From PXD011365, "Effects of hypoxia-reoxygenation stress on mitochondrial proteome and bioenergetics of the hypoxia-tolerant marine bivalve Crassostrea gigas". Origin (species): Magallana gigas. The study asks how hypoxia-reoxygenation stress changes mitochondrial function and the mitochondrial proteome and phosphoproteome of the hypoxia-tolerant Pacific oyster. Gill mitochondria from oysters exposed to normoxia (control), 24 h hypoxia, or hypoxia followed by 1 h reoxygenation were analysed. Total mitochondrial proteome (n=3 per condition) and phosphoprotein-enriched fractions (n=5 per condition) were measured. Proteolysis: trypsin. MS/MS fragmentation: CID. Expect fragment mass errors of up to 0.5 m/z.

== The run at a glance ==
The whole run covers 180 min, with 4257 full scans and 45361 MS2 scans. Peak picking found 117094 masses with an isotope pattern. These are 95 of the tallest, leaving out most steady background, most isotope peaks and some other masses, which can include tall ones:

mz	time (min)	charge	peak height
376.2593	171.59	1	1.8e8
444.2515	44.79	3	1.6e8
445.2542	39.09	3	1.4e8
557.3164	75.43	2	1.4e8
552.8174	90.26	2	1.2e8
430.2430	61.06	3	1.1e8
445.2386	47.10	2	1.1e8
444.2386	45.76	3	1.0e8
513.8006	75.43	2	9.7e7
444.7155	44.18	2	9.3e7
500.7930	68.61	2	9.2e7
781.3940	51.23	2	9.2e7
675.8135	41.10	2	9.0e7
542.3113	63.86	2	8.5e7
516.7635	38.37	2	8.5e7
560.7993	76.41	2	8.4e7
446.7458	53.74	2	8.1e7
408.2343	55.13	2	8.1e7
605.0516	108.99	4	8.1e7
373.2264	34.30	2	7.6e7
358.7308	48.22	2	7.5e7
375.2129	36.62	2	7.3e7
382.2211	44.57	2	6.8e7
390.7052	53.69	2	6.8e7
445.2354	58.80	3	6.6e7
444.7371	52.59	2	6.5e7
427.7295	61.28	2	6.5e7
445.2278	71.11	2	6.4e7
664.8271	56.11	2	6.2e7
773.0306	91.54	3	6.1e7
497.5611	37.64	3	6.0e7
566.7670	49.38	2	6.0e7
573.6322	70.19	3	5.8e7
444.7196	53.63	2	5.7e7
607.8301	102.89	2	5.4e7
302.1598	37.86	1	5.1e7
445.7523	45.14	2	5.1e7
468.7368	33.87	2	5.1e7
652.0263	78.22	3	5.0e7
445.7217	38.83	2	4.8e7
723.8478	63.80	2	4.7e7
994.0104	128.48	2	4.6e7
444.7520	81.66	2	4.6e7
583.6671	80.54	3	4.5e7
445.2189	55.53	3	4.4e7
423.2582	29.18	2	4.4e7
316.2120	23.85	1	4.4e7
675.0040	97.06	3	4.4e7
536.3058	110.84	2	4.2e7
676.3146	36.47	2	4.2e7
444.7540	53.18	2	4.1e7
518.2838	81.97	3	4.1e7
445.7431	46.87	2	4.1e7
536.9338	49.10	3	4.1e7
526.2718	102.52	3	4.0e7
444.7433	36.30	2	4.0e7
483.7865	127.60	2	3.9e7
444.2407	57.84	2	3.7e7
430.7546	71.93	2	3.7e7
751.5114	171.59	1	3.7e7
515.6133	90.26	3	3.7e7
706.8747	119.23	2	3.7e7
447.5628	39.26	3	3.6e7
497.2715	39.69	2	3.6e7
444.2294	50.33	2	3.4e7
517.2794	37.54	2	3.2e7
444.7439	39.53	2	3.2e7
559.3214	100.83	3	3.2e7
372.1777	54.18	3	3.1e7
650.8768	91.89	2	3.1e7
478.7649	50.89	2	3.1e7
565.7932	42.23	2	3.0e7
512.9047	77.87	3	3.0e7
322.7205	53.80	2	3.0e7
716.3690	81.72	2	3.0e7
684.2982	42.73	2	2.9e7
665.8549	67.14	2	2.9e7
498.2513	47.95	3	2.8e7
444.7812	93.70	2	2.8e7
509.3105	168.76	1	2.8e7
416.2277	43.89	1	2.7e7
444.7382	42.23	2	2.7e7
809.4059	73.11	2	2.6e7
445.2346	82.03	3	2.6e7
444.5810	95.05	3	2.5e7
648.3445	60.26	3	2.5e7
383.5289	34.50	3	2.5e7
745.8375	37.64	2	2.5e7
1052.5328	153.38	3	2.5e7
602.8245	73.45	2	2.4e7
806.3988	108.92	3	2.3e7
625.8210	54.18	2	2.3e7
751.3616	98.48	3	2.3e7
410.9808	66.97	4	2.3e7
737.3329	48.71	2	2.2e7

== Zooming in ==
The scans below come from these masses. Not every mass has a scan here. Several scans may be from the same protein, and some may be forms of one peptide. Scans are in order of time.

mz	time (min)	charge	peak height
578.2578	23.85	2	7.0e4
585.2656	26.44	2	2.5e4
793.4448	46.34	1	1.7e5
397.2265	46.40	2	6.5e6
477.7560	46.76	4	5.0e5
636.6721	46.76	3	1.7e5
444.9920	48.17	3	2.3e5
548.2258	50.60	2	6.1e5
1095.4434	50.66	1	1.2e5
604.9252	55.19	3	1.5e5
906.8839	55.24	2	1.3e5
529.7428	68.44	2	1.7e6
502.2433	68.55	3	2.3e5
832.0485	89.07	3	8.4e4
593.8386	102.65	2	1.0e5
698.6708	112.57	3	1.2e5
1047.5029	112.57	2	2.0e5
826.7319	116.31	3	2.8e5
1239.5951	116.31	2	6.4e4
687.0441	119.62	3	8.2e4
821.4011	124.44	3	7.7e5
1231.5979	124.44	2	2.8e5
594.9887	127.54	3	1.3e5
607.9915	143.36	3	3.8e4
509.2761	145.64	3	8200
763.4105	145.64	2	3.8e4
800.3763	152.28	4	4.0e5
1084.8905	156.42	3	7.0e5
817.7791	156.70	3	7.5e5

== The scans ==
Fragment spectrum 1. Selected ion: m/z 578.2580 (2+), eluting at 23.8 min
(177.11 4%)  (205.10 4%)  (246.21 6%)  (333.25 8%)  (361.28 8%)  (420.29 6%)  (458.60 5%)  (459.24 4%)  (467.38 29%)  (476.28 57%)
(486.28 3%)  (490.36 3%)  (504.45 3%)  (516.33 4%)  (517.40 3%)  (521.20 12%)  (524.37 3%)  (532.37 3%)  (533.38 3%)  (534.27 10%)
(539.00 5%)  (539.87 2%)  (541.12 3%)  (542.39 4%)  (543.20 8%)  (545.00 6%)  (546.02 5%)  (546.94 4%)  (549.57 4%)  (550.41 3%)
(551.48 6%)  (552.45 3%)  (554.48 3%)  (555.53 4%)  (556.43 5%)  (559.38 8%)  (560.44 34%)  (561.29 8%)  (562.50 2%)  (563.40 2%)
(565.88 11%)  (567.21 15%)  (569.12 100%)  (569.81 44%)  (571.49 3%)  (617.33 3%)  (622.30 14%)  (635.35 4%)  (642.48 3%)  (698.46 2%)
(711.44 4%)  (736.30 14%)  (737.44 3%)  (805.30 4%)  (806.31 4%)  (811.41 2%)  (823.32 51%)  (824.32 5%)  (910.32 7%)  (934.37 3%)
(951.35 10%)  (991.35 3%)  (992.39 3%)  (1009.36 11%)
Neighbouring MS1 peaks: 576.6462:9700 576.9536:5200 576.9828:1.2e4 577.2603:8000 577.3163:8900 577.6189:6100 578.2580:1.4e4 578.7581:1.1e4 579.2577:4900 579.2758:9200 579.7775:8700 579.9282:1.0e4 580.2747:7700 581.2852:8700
Identified fragments:
  569.12 precursor-H2O²⁺
  476.28 y8²⁺
  823.32 y7
  467.38 y8-H2O²⁺
  622.30 y5
  736.30 y6
  521.20 y4
  1009.36 b9
  534.27 b5
  951.35 y8
  333.25 b3
  361.28 y3
  910.32 b8
  420.29 b4
  246.21 y2
  824.32 y7 iso1
  205.10 b2
  806.31 y7-NH3
  805.30 y7-H2O
  635.35 b6
  177.11 a2
  991.35 b9-H2O
  934.37 y8-NH3
  617.33 b6-H2O
  737.44 y6 iso1
Proposed peptide: GFQSNTC[Carbamidomethyl]DVK
Certainty: 99%
Also possible: none
Protein: Fibropellin-1 (CGI_10027449, K1QDS6, Magallana gigas)

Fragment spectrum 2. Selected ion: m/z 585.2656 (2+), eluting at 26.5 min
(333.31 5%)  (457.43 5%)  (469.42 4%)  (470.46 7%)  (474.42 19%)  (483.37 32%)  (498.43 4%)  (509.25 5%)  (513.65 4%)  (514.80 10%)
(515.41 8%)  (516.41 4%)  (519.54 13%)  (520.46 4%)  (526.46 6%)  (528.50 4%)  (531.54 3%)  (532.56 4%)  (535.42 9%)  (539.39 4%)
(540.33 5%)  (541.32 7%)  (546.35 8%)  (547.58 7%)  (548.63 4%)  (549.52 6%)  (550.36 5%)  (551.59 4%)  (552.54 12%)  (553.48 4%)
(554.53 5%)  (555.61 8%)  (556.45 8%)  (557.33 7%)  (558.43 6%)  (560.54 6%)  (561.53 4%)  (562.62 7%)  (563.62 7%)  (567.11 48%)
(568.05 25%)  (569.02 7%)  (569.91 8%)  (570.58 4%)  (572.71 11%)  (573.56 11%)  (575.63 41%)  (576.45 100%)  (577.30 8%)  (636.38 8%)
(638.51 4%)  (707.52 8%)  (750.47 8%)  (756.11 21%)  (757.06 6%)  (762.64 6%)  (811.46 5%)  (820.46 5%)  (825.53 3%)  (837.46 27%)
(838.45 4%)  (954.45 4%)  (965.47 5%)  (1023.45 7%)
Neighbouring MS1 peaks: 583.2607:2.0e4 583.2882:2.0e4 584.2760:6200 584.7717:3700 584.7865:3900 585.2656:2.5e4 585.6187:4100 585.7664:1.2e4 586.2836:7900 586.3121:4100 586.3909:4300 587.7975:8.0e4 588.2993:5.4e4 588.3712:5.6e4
Compared with scan 1, the neutral mass is about 14.02 Da heavier. The peaks in common include scan 1's b3. Moved by the same mass: that scan's b9 to 1023.45, y4 to 535.42, y5 to 636.38, y6 to 750.47, y7 to 837.46.
Identified fragments:
  576.45 precursor-H2O²⁺
  483.37 y8²⁺
  837.46 y7
  474.42 y8-H2O²⁺
  535.42 y4
  636.38 y5
  750.47 y6
  1023.45 b9
  965.47 y8
  333.31 b3
  820.46 y7-NH3
  838.45 y7 iso1
Proposed peptide: GFQSNTC[Propionamide]DVK
Certainty: 70%
Also possible: none
Protein: Fibropellin-1 (CGI_10027449, K1QDS6, Magallana gigas), if the peptide is right

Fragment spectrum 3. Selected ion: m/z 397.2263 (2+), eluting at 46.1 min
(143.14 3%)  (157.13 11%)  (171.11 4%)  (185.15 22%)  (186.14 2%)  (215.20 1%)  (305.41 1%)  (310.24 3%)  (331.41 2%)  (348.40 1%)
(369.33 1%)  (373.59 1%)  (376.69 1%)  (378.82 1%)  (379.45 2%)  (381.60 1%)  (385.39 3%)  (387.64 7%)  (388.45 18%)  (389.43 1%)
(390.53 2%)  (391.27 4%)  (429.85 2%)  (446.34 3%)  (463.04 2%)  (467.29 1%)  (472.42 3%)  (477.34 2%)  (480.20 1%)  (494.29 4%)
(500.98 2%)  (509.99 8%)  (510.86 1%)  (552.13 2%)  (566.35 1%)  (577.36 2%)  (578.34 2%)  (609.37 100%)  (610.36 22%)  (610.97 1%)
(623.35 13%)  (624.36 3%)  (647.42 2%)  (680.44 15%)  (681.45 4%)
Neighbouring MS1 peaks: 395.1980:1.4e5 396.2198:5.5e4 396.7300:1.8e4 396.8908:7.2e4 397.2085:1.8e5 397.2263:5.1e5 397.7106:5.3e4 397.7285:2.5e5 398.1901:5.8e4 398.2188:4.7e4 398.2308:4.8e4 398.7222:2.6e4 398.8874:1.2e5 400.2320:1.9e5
Identified fragments:
  609.37 y5
  185.15 b2
  610.36 y5 iso1
  388.45 precursor-H2O²⁺
  680.44 y6
  157.13 a2
  681.45 y6 iso1
  446.34 y4
Proposed peptide: LAYDIAK
Certainty: 90%
Also possible: none
Protein: 14-3-3 protein gamma (CGI_10012556, K1PPQ1, Magallana gigas)

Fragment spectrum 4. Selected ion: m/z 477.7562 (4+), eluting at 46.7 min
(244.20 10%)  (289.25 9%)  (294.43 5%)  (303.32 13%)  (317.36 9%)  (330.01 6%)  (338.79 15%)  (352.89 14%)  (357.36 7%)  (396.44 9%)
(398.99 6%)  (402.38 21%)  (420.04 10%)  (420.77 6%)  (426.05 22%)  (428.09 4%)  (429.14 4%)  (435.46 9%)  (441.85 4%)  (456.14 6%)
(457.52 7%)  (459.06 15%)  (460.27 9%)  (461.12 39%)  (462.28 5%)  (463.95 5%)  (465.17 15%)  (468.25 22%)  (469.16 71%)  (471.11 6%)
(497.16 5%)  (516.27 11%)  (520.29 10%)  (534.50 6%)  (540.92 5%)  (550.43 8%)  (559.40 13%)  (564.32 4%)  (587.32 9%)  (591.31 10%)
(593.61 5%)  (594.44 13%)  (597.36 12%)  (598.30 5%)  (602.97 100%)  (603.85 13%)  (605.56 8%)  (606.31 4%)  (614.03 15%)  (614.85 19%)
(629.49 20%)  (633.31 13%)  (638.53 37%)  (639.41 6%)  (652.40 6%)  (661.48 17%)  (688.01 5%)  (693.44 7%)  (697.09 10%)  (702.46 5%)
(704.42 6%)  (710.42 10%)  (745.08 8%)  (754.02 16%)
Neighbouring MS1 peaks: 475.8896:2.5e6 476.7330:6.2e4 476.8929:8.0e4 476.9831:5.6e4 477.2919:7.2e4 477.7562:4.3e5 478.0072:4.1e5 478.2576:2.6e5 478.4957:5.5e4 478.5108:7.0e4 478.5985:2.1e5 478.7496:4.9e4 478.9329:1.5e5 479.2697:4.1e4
Identified fragments:
  602.97 y12²⁺
  638.53 y13²⁺
  661.48 b12²⁺
  754.02 b14²⁺
  352.89 b6²⁺
  633.31 b5
  559.40 y11²⁺
  516.27 y5
  520.29 b4
  697.09 b13²⁺
  289.25 y3
  396.44 b7²⁺ or y12-H2O³⁺
  317.36 b5²⁺
  587.32 y6
  704.42 b6
Proposed peptide: YKVEIASGKESEANLAAK
Certainty: 99%
Also possible: none
Protein: 14-3-3 protein gamma (CGI_10012556, K1PPQ1, Magallana gigas)

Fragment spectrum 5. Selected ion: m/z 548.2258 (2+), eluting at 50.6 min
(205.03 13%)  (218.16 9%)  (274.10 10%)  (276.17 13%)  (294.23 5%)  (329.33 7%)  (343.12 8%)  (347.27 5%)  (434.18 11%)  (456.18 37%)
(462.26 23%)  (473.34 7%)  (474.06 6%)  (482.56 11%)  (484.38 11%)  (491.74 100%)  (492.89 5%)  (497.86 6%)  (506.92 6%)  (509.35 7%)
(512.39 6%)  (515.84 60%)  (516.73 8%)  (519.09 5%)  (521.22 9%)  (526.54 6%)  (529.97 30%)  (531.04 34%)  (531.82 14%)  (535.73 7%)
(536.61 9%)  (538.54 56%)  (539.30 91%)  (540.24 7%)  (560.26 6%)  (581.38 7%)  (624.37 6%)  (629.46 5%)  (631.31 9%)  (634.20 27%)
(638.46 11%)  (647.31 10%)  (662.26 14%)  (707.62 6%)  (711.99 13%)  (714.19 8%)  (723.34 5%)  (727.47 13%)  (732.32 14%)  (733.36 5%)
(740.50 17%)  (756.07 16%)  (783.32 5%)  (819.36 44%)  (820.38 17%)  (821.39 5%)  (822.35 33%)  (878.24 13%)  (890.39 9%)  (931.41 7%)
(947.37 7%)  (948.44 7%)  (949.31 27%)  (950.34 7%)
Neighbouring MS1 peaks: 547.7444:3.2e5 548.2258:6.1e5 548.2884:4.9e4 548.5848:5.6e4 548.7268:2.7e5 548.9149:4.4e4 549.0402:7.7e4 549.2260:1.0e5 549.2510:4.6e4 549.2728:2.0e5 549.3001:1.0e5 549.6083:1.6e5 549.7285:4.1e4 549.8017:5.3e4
Identified fragments:
  491.74 y8²⁺
  539.30 precursor-H2O²⁺
  822.35 y7
  949.31 b8
  634.20 b5
  462.26 y4
  662.26 y6
  878.24 b7
  434.18 b3
  274.10 b2
  218.16 y2
  931.41 b8-H2O
  950.34 b8 iso1
  347.27 y3
Proposed peptide: [Acetyl]-AC[Carbamidomethyl]C[Carbamidomethyl]LSDEAK
Certainty: 99%
Also possible: none
Protein: Guanine nucleotide-binding protein subunit alpha (CGI_10011708, K1QAV0, Magallana gigas)

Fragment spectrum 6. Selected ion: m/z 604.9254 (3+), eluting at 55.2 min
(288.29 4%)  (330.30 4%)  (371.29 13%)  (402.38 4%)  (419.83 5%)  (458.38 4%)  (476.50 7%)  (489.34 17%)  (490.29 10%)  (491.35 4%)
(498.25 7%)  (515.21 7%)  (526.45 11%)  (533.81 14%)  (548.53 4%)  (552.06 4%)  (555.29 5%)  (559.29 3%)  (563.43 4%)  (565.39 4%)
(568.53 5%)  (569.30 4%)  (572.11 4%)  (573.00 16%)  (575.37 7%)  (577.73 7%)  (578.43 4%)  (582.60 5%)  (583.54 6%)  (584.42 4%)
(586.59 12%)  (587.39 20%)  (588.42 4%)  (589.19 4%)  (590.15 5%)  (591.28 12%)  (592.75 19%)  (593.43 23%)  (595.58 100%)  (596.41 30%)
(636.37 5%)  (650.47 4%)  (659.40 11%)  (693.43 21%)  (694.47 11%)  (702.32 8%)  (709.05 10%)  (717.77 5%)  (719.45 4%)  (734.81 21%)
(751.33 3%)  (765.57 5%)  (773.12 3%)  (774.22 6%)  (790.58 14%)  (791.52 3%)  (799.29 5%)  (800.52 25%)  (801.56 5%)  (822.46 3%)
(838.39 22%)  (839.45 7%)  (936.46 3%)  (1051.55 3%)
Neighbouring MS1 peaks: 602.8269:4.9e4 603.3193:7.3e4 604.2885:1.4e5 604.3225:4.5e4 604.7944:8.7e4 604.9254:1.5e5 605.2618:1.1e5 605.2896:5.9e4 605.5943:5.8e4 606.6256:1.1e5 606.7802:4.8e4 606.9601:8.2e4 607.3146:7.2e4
Identified fragments:
  790.58 y13-H2O²⁺
  659.40 y5
  709.05 y12-H2O²⁺
  577.73 b10²⁺
  575.37 y9²⁺
  717.77 y12²⁺
  565.39 b5
Proposed peptide: NTYGEVC[Carbamidomethyl]ENSPNIC[Carbamidomethyl]R
Certainty: 90%
Also possible: none
Protein: Fibropellin-1 (CGI_10027449, K1QDS6, Magallana gigas)

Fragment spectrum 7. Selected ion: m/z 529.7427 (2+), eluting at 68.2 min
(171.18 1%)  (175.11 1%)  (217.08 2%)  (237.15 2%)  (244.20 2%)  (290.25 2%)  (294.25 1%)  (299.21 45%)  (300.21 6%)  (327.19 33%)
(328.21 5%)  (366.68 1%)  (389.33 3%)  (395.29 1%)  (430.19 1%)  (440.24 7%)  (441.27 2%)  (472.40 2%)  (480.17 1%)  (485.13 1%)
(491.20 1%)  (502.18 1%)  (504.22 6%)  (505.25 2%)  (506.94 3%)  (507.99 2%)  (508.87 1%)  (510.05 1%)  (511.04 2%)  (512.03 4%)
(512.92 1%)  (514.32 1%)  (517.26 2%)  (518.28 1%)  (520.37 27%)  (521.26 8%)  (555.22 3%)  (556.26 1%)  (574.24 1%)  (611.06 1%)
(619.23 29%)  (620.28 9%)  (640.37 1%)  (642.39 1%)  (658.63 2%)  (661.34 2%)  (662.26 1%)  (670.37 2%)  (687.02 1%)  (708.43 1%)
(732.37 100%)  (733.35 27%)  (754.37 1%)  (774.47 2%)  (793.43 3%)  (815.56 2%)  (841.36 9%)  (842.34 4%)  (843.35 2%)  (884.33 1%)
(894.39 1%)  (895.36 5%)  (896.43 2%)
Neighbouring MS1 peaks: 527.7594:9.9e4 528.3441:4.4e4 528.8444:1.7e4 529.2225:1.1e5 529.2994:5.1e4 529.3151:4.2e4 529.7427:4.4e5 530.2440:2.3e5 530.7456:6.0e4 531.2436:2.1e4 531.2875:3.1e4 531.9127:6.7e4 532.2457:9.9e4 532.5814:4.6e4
Identified fragments:
  732.37 y6
  299.21 a2
  327.19 b2
  619.23 y5
  733.35 y6 iso1
  620.28 y5 iso1
  440.24 b3
  504.22 y4
  895.36 y7
  389.33 y3
  555.22 b4
  670.37 b5
  896.43 y7 iso1
  441.27 b3 iso1
  505.25 y4 iso1
  556.26 b4 iso1
Proposed peptide: YYLDDVDR
Certainty: 99%
Also possible: none
Protein: Guanine nucleotide-binding protein subunit alpha (CGI_10011708, K1QAV0, Magallana gigas)

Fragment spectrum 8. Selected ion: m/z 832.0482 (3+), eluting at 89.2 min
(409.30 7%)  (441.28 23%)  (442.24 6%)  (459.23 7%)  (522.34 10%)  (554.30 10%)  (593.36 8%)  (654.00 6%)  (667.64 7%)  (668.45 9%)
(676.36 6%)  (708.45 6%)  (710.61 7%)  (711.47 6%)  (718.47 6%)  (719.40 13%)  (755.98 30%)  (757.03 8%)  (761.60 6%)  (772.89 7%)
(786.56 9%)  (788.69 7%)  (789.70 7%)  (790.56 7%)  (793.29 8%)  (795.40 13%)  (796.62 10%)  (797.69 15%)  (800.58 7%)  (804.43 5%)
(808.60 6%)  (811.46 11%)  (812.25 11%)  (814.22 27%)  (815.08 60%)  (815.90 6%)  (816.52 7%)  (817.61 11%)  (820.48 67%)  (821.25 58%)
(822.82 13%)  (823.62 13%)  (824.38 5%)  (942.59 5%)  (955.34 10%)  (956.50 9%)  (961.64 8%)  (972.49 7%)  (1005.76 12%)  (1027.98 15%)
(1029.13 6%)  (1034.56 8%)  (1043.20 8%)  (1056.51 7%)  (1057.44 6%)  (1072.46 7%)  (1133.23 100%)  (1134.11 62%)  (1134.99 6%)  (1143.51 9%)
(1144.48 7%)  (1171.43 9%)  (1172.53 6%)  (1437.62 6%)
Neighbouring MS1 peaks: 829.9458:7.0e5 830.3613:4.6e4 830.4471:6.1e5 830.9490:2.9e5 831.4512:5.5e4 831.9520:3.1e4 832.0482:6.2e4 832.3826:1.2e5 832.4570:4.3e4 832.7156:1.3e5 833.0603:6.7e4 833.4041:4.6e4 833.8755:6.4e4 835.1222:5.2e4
Identified fragments:
  1133.23 y19²⁺
  755.98 y19³⁺
  1027.98 y17²⁺
  795.40 y7
  522.34 y4
  955.34 y8
  1143.51 y10
  593.36 y5
  1056.51 y9
  409.30 y3
  816.52 b7
  1144.48 y10 iso1
  708.45 y6
  676.36 b11²⁺
  654.00 y11²⁺
  1057.44 y9 iso1
Proposed peptide: QTPLGYREDQYSTC[Carbamidomethyl]SDAIFSR
Certainty: 99%
Also possible: none
Protein: Fibropellin-1 (CGI_10027449, K1QDS6, Magallana gigas)

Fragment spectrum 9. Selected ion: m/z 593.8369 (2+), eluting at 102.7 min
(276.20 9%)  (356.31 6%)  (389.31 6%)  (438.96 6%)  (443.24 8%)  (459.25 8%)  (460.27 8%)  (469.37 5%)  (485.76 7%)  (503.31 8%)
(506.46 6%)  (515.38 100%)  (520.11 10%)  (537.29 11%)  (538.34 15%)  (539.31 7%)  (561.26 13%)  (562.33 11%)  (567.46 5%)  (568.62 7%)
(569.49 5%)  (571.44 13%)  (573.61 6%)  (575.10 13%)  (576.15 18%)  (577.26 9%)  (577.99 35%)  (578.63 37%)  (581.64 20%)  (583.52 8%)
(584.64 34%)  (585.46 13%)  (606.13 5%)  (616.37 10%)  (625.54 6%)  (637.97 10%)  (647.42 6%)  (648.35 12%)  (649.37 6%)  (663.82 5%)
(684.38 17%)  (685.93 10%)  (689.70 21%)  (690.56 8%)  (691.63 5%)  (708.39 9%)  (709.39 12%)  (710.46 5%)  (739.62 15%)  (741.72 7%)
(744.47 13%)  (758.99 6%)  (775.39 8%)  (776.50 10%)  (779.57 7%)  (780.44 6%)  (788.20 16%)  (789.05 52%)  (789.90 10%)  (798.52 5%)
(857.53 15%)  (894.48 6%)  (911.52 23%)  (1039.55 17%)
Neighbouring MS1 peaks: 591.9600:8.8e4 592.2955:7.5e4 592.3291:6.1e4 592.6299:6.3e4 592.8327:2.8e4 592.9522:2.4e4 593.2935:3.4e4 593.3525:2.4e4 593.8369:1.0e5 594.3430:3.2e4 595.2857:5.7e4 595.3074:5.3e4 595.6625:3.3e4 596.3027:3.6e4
Identified fragments:
  584.64 precursor-H2O²⁺
  911.52 b8
  1039.55 b9
  684.38 b6
  857.53 y7
  571.44 b5
  744.47 y6
  616.37 y5
  276.20 y2
  503.31 y4
  443.24 b4
  485.76 y8²⁺
  894.48 b8-NH3
  389.31 y3
  798.52 b7
Proposed peptide: DTILQLNLKE
Certainty: 99%
Also possible: none
Protein: Guanine nucleotide-binding protein subunit alpha (CGI_10011708, K1QAV0, Magallana gigas)

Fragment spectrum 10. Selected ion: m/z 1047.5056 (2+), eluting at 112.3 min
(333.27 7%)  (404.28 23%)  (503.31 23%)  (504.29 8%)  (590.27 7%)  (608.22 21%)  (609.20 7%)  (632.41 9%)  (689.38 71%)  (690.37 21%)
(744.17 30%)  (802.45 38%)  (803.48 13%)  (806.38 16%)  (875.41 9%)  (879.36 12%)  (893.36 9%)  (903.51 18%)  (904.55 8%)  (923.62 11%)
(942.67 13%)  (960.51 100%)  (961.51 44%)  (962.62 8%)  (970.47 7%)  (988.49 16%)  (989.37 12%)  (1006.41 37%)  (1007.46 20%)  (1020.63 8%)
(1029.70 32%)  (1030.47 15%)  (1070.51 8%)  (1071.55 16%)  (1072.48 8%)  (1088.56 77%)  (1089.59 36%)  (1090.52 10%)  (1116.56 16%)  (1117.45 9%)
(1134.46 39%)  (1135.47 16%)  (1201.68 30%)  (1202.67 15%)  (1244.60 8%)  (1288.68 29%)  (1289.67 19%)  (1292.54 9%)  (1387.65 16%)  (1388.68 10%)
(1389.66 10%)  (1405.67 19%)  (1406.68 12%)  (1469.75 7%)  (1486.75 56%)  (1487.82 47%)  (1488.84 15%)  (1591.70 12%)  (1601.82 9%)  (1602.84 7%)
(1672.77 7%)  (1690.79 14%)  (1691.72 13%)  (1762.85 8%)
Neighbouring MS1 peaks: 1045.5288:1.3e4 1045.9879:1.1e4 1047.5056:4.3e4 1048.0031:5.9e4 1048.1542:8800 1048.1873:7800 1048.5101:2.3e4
Identified fragments:
  960.51 y10
  1088.56 y11
  689.38 y7
  1486.75 y15
  1487.82 y15 iso1
  961.51 y10 iso1
  1134.46 b10
  802.45 y8
  1006.41 b9
  1089.59 y11 iso1
  1201.68 y12
  744.17 y15²⁺
  1288.68 y13
  404.28 y4
  503.31 y5
  608.22 b5
  690.37 y7 iso1
  1007.46 b9 iso1
  1405.67 b13
  1289.67 y13 iso1
  903.51 y9
  806.38 b7
  1387.65 b13-H2O
  988.49 b9-H2O
  1071.55 y11-NH3
  1116.56 b10-H2O
  1135.47 b10 iso1
  1202.67 y12 iso1
  1690.79 b16
  803.48 y8 iso1
  1691.72 b16 iso1
  989.37 b9-H2O iso1
  1406.68 b13 iso1
  1591.70 b15
  923.62 y18²⁺
  1389.66 y14
  632.41 y6
  1292.54 b12
  1601.82 y16
  875.41 b8-H2O
  893.36 b8
  1072.48 y11-NH3 iso1
  904.55 y9 iso1
  1070.51 y11-H2O
  504.29 y5 iso1
  1469.75 y15-NH3
  1602.84 y16 iso1
  1672.77 b16-H2O
  590.27 b5-H2O
  609.20 b5 iso1
  333.27 y3
Proposed peptide: FTEDDPTSLQGTLGEVATGR
Certainty: 99%
Also possible: none
Protein: DUF4097 domain-containing protein (A0A8W8M174, Magallana gigas)

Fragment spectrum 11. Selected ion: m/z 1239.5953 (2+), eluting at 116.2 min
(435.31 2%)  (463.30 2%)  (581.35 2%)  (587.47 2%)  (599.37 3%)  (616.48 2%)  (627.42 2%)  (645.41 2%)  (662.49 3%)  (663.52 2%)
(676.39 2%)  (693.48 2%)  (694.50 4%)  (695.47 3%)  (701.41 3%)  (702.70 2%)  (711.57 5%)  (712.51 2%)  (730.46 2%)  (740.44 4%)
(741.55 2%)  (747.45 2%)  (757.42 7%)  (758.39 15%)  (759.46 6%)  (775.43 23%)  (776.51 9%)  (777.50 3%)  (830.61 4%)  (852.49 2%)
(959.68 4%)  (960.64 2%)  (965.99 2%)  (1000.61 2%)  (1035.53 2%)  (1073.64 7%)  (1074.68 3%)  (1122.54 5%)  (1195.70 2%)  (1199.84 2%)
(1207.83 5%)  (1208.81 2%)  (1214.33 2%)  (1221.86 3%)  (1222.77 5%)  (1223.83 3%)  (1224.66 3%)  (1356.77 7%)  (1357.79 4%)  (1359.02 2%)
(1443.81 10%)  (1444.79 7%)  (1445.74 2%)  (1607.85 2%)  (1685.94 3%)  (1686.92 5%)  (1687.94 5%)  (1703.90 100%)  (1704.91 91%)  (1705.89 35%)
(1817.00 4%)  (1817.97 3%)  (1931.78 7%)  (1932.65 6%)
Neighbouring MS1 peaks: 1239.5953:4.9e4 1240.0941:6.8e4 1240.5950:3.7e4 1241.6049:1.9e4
Identified fragments:
  1703.90 y15
  1704.91 y15 iso1
  775.43 b7
  758.39 b7-NH3
  1443.81 y13
  776.51 b7 iso1
  757.42 b7-H2O
  1073.64 y9
  1356.77 y12
  1444.79 y13 iso1
  759.46 b7-NH3 iso1
  1687.94 y15-NH3 iso1
  1686.92 y15-NH3
  1122.54 b10
  830.61 y7
  1357.79 y12 iso1
  1817.00 y16
  959.68 y8
  701.41 y6
  1074.68 y9 iso1
  662.49 b6
  1817.97 y16 iso1
  1224.66 y11-NH3
  1685.94 y15-H2O
  1035.53 b9
  645.41 b6-NH3
  747.45 a7
  587.47 y5
  960.64 y8 iso1
Proposed peptide: AM[Oxidation]DTLNIPYSDPANEENSLLVR
Certainty: 99%
Also possible: none
Protein: Guanine nucleotide-binding protein subunit alpha (CGI_10011708, K1QAV0, Magallana gigas)

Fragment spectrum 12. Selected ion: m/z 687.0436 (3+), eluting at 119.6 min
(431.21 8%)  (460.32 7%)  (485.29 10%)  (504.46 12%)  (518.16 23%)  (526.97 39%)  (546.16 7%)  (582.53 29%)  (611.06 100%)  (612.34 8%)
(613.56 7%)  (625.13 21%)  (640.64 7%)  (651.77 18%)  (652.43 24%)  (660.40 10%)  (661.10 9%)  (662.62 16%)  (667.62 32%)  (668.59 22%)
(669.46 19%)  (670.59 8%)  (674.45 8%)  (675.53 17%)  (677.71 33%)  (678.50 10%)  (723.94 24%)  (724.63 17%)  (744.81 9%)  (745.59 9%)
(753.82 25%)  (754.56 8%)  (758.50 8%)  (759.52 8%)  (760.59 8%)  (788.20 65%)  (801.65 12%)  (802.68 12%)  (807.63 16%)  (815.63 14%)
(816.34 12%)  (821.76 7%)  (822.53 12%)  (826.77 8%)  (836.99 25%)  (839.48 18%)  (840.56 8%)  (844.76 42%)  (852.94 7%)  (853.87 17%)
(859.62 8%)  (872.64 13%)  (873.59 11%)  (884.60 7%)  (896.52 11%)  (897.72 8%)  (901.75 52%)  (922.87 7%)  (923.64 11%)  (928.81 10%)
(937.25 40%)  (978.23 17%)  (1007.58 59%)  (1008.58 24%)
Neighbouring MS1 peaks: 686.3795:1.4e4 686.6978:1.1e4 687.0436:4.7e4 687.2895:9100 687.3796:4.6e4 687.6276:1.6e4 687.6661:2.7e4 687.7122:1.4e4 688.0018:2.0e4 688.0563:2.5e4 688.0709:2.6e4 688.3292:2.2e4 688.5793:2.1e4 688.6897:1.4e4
Identified fragments:
  611.06 y11²⁺
  788.20 y14²⁺
  1007.58 y9
  901.75 y16²⁺
  844.76 y15²⁺
  937.25 y17²⁺
  526.97 b10²⁺
  667.62 y12²⁺
  582.53 y10²⁺
  723.94 y13²⁺ or b14-H2O²⁺
  1008.58 y9 iso1
  839.48 b8
  504.46 y9²⁺
  896.52 b9
  485.29 b5
  840.56 b8 iso1
  897.72 b9 iso1
Proposed peptide: DAANLQLLGRPDLSVTFTK
Certainty: 99%
Also possible: none
Protein: glycogenin glucosyltransferase (CGI_10023521, K1R9A7, Magallana gigas)

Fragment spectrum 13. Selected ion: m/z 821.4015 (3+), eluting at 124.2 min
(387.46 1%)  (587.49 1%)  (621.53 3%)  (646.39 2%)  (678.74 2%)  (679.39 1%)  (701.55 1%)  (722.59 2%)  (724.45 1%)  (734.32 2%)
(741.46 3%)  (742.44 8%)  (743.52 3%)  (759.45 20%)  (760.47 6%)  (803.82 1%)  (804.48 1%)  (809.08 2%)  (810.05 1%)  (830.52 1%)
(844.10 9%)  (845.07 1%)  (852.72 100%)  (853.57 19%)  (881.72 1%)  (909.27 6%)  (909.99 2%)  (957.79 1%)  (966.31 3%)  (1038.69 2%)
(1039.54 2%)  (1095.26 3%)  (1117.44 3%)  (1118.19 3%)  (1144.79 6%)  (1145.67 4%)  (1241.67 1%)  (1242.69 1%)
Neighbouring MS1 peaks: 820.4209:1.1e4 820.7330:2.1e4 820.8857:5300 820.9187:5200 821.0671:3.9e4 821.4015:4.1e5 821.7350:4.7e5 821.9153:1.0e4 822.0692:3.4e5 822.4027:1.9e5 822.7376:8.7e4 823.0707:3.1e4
Identified fragments:
  852.72 y15²⁺
  759.45 b7
  742.44 b7-NH3
  760.47 b7 iso1
  909.27 y16²⁺
  966.31 y17²⁺
  741.46 b7-H2O
  621.53 y11²⁺
  1095.26 b20²⁺
  646.39 b6
Proposed peptide: AMDTLNIPYSDPANEENSLLVR
Certainty: 99%
Also possible: none
Protein: Guanine nucleotide-binding protein subunit alpha (CGI_10011708, K1QAV0, Magallana gigas)

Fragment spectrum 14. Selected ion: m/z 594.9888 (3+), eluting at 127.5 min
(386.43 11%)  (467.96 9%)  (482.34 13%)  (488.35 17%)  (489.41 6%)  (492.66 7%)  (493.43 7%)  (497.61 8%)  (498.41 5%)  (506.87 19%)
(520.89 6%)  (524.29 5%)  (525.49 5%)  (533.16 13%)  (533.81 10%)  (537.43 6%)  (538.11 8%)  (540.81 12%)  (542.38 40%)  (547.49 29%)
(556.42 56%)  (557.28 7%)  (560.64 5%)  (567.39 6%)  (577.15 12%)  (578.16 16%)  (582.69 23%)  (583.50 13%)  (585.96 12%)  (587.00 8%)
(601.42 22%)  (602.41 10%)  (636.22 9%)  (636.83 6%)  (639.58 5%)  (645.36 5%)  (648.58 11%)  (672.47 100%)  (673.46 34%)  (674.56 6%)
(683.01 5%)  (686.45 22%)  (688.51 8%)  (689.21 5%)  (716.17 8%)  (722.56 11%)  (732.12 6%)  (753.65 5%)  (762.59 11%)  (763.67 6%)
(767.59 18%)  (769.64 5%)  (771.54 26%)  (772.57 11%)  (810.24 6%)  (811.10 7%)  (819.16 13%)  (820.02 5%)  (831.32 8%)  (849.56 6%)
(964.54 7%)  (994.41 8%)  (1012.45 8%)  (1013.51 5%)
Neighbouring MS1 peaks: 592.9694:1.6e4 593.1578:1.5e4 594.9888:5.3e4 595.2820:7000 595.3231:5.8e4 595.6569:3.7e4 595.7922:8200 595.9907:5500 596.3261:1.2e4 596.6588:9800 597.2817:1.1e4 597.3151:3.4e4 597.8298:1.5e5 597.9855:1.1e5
Identified fragments:
  672.47 y6
  556.42 b9²⁺
  673.46 y6 iso1
  547.49 b9-H2O²⁺
  771.54 y7
  601.42 y5
  506.87 b8²⁺
  488.35 y4
  482.34 b4-H2O
  762.59 b13²⁺
  648.58 b11²⁺
  386.43 y7²⁺
  772.57 y7 iso1
  602.41 y5 iso1
  467.96 y8²⁺
  1012.45 b8
  489.41 y4 iso1
  849.56 b7
  645.36 b5-H2O
  1013.51 b8 iso1
  525.49 y9²⁺
Proposed peptide: EKELYADYVALDLLK
Certainty: 99%
Also possible: none
Protein: GH18 domain-containing protein (A0A8W8NPJ2, Magallana gigas)

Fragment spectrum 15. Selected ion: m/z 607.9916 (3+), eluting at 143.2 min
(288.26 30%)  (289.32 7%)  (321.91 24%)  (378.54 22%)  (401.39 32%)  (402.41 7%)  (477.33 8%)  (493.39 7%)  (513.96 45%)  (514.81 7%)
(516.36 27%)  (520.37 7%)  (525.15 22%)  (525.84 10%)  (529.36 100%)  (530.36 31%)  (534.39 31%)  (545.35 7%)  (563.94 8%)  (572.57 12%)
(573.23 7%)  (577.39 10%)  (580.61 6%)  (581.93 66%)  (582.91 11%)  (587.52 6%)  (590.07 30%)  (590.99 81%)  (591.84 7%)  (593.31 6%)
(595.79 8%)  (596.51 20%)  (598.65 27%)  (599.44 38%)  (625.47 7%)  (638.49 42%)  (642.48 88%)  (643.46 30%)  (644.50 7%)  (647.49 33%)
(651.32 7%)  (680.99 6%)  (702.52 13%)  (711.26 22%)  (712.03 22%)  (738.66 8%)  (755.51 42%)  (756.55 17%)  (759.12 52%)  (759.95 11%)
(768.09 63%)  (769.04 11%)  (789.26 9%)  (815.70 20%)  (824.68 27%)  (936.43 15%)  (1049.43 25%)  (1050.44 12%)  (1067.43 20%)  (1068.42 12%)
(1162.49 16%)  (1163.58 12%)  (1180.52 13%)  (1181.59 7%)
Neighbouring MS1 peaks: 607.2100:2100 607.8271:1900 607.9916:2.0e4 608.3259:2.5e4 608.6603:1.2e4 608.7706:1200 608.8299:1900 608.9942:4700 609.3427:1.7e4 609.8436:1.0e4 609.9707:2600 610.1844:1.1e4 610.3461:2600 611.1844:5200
Identified fragments:
  529.36 y4
  642.48 y5
  590.99 b10²⁺
  581.93 b10-H2O²⁺
  768.09 b13²⁺
  759.12 b13-H2O²⁺
  638.49 b11-H2O²⁺
  755.51 y6
  647.49 b11²⁺
  401.39 y3
  534.39 b9²⁺
  530.36 y4 iso1
  288.26 y2
  643.46 y5 iso1
  824.68 b14²⁺
  321.91 y5²⁺
  378.54 y6²⁺
  711.26 b12²⁺
  1067.43 b9
  815.70 b14-H2O²⁺
  756.55 y6 iso1
  936.43 b8-H2O
  702.52 b12-H2O²⁺
  1180.52 b10
  1068.42 b9 iso1
  577.39 y10-H2O²⁺
  402.41 y3 iso1
  625.47 y5-NH3
  1181.59 b10 iso1
  651.32 b5
Proposed peptide: EDDYKDSTLILQLLR
Certainty: 99%
Also possible: none
Protein: 14-3-3 protein gamma (CGI_10012556, K1PPQ1, Magallana gigas)

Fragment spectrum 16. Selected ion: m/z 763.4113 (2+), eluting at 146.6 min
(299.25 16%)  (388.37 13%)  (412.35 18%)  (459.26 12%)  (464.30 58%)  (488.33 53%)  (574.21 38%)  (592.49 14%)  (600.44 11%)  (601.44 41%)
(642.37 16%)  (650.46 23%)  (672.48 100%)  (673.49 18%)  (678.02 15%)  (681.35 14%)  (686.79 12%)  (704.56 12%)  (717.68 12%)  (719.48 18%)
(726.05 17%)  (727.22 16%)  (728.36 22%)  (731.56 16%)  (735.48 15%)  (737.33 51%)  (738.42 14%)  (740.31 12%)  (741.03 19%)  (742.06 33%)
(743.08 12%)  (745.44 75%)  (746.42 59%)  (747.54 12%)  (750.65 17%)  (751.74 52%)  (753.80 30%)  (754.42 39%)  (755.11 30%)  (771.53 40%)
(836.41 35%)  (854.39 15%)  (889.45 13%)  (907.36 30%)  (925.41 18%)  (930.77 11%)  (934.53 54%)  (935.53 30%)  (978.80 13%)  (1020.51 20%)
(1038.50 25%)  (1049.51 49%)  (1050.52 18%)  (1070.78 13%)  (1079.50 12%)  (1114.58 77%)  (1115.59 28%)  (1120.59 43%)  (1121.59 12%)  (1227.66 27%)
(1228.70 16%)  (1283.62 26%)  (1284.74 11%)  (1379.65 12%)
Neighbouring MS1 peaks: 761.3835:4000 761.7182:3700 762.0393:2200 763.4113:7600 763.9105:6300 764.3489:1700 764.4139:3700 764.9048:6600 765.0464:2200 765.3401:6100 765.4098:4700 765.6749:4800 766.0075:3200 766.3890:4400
Relative to scan 14, the neutral mass is about 257.14 Da lighter. Recurring here: scan 14's y4, y5, y6 and y7.
Identified fragments:
  672.48 y6
  934.53 y8
  488.33 y4
  737.33 b6-H2O
  1049.51 y9
  1120.59 y10
  601.44 y5
  771.53 y7
  754.42 precursor-H2O²⁺
  574.21 b5-H2O
  836.41 b7-H2O
  935.53 y8 iso1
  907.36 b8-H2O
  1283.62 y11
  1038.50 b9
  1020.51 b9-H2O
  1050.52 y9 iso1
  925.41 b8
  673.49 y6 iso1
  642.37 y11²⁺
  854.39 b7
  738.42 b6-H2O iso1
  459.26 b4-H2O
  1379.65 b12
  1121.59 y10 iso1
  1284.74 y11 iso1
Proposed peptide: ELYADYVALDLLK
Certainty: 99%
Also possible: none
Protein: GH18 domain-containing protein (A0A8W8NPJ2, Magallana gigas)

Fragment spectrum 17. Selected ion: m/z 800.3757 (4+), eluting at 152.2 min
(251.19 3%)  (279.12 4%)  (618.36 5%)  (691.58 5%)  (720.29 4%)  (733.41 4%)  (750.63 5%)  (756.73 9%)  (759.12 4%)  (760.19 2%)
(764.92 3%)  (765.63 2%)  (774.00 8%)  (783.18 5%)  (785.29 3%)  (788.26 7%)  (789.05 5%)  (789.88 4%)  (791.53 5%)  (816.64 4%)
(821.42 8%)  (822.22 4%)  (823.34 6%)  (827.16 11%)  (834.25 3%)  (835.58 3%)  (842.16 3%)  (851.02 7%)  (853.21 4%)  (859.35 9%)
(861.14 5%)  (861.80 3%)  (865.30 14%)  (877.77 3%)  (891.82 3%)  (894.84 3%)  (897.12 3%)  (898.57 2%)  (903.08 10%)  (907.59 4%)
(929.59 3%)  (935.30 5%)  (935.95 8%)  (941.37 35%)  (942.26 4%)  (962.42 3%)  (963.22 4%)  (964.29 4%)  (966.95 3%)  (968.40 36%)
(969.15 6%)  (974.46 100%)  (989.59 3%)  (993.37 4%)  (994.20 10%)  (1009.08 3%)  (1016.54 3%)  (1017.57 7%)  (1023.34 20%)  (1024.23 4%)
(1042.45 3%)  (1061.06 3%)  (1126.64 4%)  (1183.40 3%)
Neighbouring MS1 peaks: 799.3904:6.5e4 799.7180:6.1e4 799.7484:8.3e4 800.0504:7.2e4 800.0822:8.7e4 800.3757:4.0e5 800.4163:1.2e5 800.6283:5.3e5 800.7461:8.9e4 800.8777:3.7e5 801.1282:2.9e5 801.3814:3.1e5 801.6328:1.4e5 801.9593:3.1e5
Identified fragments:
  974.46 y25³⁺
  968.40 y25-H2O³⁺
  941.37 y24³⁺
  1023.34 y26³⁺
  865.30 y22³⁺
  827.16 y21³⁺
  903.08 y23³⁺
  756.73 y19³⁺
  859.35 y22-H2O³⁺
  851.02 y14²⁺
  618.36 y5
  733.41 y6
  720.29 b6
  907.59 y15²⁺
  279.12 b2
  251.19 a2
  834.25 y7
Proposed peptide: MFVDLNPDPDKIIYSHFTC[Carbamidomethyl]ATDTDNIR
Certainty: 99%
Also possible: none
Protein: Guanine nucleotide-binding protein subunit alpha (CGI_10011708, K1QAV0, Magallana gigas)

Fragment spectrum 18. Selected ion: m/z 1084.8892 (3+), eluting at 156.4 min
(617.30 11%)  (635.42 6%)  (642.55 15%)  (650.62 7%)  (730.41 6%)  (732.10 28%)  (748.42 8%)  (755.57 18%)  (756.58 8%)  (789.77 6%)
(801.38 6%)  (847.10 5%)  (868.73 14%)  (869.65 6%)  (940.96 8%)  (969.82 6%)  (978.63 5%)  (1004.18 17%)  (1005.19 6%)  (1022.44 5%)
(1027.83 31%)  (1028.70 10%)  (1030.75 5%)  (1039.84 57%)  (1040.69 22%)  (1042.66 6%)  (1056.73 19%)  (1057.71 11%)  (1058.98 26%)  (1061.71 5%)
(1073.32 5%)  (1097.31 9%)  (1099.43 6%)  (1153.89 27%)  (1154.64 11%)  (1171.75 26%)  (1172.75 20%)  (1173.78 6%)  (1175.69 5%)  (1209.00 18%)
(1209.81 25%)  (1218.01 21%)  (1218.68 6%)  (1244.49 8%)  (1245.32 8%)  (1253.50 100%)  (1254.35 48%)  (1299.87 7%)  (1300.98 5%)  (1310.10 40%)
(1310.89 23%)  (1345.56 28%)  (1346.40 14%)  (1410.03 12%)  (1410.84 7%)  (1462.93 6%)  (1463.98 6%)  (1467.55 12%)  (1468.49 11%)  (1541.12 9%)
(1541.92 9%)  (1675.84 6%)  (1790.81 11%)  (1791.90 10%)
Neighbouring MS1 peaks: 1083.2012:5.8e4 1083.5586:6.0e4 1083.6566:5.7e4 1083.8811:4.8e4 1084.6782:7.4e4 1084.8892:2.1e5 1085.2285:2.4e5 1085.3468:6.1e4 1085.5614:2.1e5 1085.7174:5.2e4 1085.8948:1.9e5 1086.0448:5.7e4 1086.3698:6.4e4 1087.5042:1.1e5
Identified fragments:
  1253.50 y22²⁺
  1039.84 y18²⁺
  1310.10 y23²⁺
  1027.83 y27³⁺
  1345.56 y24²⁺
  732.10 y12²⁺ or y19³⁺
  1153.89 y20²⁺
  1171.75 y10
  1218.01 y21²⁺
  1172.75 y10 iso1
  1056.73 y9
  755.57 y6
  1004.18 y17²⁺
  642.55 y5
  868.73 y7
  1410.03 y25²⁺
  1467.55 y26²⁺
  617.30 b6-H2O
  1057.71 y9 iso1
  1790.81 b17
  1791.90 b17 iso1
  1541.12 y27²⁺
  1097.31 y19²⁺
  756.58 y6 iso1
  748.42 b7
  1299.87 y11
  1462.93 y12
  635.42 b6
  730.41 b7-H2O
  801.38 b8-H2O
  1218.68 a12
  969.82 y8
  1675.84 b16
  1463.98 y12 iso1
  1042.66 b10-H2O
  869.65 y7 iso1
  847.10 y14²⁺
  1300.98 y11 iso1
  1175.69 b11
  1030.75 y18-H2O²⁺
  978.63 y26³⁺
Proposed peptide: TAFDEAIAQLDAGKEDDYKDSTLILQLLR
Certainty: 99%
Also possible: none
Protein: 14-3-3 protein gamma (CGI_10012556, K1PPQ1, Magallana gigas)

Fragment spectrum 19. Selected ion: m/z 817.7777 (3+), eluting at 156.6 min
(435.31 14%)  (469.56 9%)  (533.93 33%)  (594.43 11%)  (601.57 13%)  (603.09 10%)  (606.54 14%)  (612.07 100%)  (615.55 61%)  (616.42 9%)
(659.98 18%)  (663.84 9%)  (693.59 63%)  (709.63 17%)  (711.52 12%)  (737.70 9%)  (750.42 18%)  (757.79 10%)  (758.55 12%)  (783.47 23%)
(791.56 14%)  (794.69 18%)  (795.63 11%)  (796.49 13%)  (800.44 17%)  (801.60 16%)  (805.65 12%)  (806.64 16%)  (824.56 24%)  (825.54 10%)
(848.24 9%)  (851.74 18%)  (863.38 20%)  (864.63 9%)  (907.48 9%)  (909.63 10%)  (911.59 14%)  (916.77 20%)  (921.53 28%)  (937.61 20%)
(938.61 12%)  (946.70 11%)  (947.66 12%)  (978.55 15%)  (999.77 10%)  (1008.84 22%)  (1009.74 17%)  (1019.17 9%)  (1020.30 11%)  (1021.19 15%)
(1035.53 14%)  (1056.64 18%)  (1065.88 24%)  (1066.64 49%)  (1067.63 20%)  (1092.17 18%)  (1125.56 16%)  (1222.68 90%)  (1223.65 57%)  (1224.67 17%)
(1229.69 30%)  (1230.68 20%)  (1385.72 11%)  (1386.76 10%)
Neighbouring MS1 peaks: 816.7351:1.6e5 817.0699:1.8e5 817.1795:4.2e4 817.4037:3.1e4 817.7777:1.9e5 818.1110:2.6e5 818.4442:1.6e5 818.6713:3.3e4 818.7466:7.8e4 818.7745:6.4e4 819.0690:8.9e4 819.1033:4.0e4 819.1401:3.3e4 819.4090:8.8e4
Identified fragments:
  612.07 y10²⁺
  1222.68 y10
  693.59 y11²⁺
  615.55 b11²⁺
  1223.65 y10 iso1
  1066.64 b10
  533.93 b10²⁺
  1229.69 b11
  824.56 b8
  1065.88 b19²⁺
  1067.63 b10 iso1
  863.38 y7
  1230.68 b11 iso1
  937.61 b9
  750.42 y6
  851.74 b15²⁺
  1056.64 b19-H2O²⁺
  1125.56 y9
  978.55 y8
  606.54 b11-H2O²⁺
  435.31 y3
  796.49 a8
  938.61 b9 iso1
  711.52 b7
  1385.72 y11
  825.54 b8 iso1
  1386.76 y11 iso1
  757.79 y12²⁺
  663.84 b12²⁺
  469.56 b9²⁺
  737.70 b13²⁺
Proposed peptide: VRVPTTGIIEYPFDLDSIIFR
Certainty: 99%
Also possible: none
Protein: Guanine nucleotide-binding protein subunit alpha (CGI_10011708, K1QAV0, Magallana gigas)

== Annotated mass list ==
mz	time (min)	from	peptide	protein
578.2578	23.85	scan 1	GFQSNTC[Carbamidomethyl]DVK	Fibropellin-1 (K1QDS6)
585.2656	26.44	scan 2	GFQSNTC[Propionamide]DVK (uncertain)	Fibropellin-1 (K1QDS6), if the peptide is right
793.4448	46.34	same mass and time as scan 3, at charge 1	LAYDIAK	14-3-3 protein gamma (K1PPQ1)
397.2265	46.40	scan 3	LAYDIAK	14-3-3 protein gamma (K1PPQ1)
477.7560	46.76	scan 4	YKVEIASGKESEANLAAK	14-3-3 protein gamma (K1PPQ1)
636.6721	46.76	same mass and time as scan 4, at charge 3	YKVEIASGKESEANLAAK	14-3-3 protein gamma (K1PPQ1)
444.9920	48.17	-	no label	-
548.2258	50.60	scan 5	[Acetyl]-AC[Carbamidomethyl]C[Carbamidomethyl]LSDEAK	Guanine nucleotide-binding protein subunit alpha (K1QAV0)
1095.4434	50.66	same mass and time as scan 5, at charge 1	[Acetyl]-AC[Carbamidomethyl]C[Carbamidomethyl]LSDEAK	Guanine nucleotide-binding protein subunit alpha (K1QAV0)
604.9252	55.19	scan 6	NTYGEVC[Carbamidomethyl]ENSPNIC[Carbamidomethyl]R	Fibropellin-1 (K1QDS6)
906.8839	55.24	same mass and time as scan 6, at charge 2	NTYGEVC[Carbamidomethyl]ENSPNIC[Carbamidomethyl]R	Fibropellin-1 (K1QDS6)
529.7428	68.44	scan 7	YYLDDVDR	Guanine nucleotide-binding protein subunit alpha (K1QAV0)
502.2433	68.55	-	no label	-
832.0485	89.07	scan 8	QTPLGYREDQYSTC[Carbamidomethyl]SDAIFSR	Fibropellin-1 (K1QDS6)
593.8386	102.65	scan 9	DTILQLNLKE	Guanine nucleotide-binding protein subunit alpha (K1QAV0)
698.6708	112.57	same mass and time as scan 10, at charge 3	FTEDDPTSLQGTLGEVATGR	DUF4097 domain-containing protein (A0A8W8M174)
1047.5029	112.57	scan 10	FTEDDPTSLQGTLGEVATGR	DUF4097 domain-containing protein (A0A8W8M174)
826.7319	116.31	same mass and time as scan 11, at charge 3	AM[Oxidation]DTLNIPYSDPANEENSLLVR	Guanine nucleotide-binding protein subunit alpha (K1QAV0)
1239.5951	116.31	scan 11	AM[Oxidation]DTLNIPYSDPANEENSLLVR	Guanine nucleotide-binding protein subunit alpha (K1QAV0)
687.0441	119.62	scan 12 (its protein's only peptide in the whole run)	DAANLQLLGRPDLSVTFTK	glycogenin glucosyltransferase (K1R9A7) (rests on one peptide)
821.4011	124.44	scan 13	AMDTLNIPYSDPANEENSLLVR	Guanine nucleotide-binding protein subunit alpha (K1QAV0)
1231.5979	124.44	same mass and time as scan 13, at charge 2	AMDTLNIPYSDPANEENSLLVR	Guanine nucleotide-binding protein subunit alpha (K1QAV0)
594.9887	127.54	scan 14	EKELYADYVALDLLK	GH18 domain-containing protein (A0A8W8NPJ2)
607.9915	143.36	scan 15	EDDYKDSTLILQLLR	14-3-3 protein gamma (K1PPQ1)
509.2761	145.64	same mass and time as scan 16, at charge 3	ELYADYVALDLLK	GH18 domain-containing protein (A0A8W8NPJ2)
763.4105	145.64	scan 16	ELYADYVALDLLK	GH18 domain-containing protein (A0A8W8NPJ2)
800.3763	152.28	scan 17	MFVDLNPDPDKIIYSHFTC[Carbamidomethyl]ATDTDNIR	Guanine nucleotide-binding protein subunit alpha (K1QAV0)
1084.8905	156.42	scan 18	TAFDEAIAQLDAGKEDDYKDSTLILQLLR	14-3-3 protein gamma (K1PPQ1)
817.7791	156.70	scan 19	VRVPTTGIIEYPFDLDSIIFR	Guanine nucleotide-binding protein subunit alpha (K1QAV0)

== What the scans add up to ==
- Scans 1, 6 and 8: 3 peptides of Fibropellin-1 (CGI_10027449, K1QDS6, Magallana gigas). These scans cover residues 1803-1823, 2432-2441 and 2626-2640 of its 2708 residues. Scan 2 may belong here too.
- Scans 3, 4, 15 and 18: 4 peptides of 14-3-3 protein gamma (CGI_10012556, K1PPQ1, Magallana gigas). These scans cover residues 133-150, 157-163 and 200-228 of its 251 residues.
- Scans 5, 7, 9, 11, 13, 17 and 19: 6 peptides of Guanine nucleotide-binding protein subunit alpha (CGI_10011708, K1QAV0, Magallana gigas). These scans cover residues 2-10, 87-108, 153-160, 176-196, 306-332 and 340-349 of its 353 residues.
- Scans 14 and 16: 2 peptides of GH18 domain-containing protein (A0A8W8NPJ2, Magallana gigas). These scans cover residues 118-132 of its 445 residues.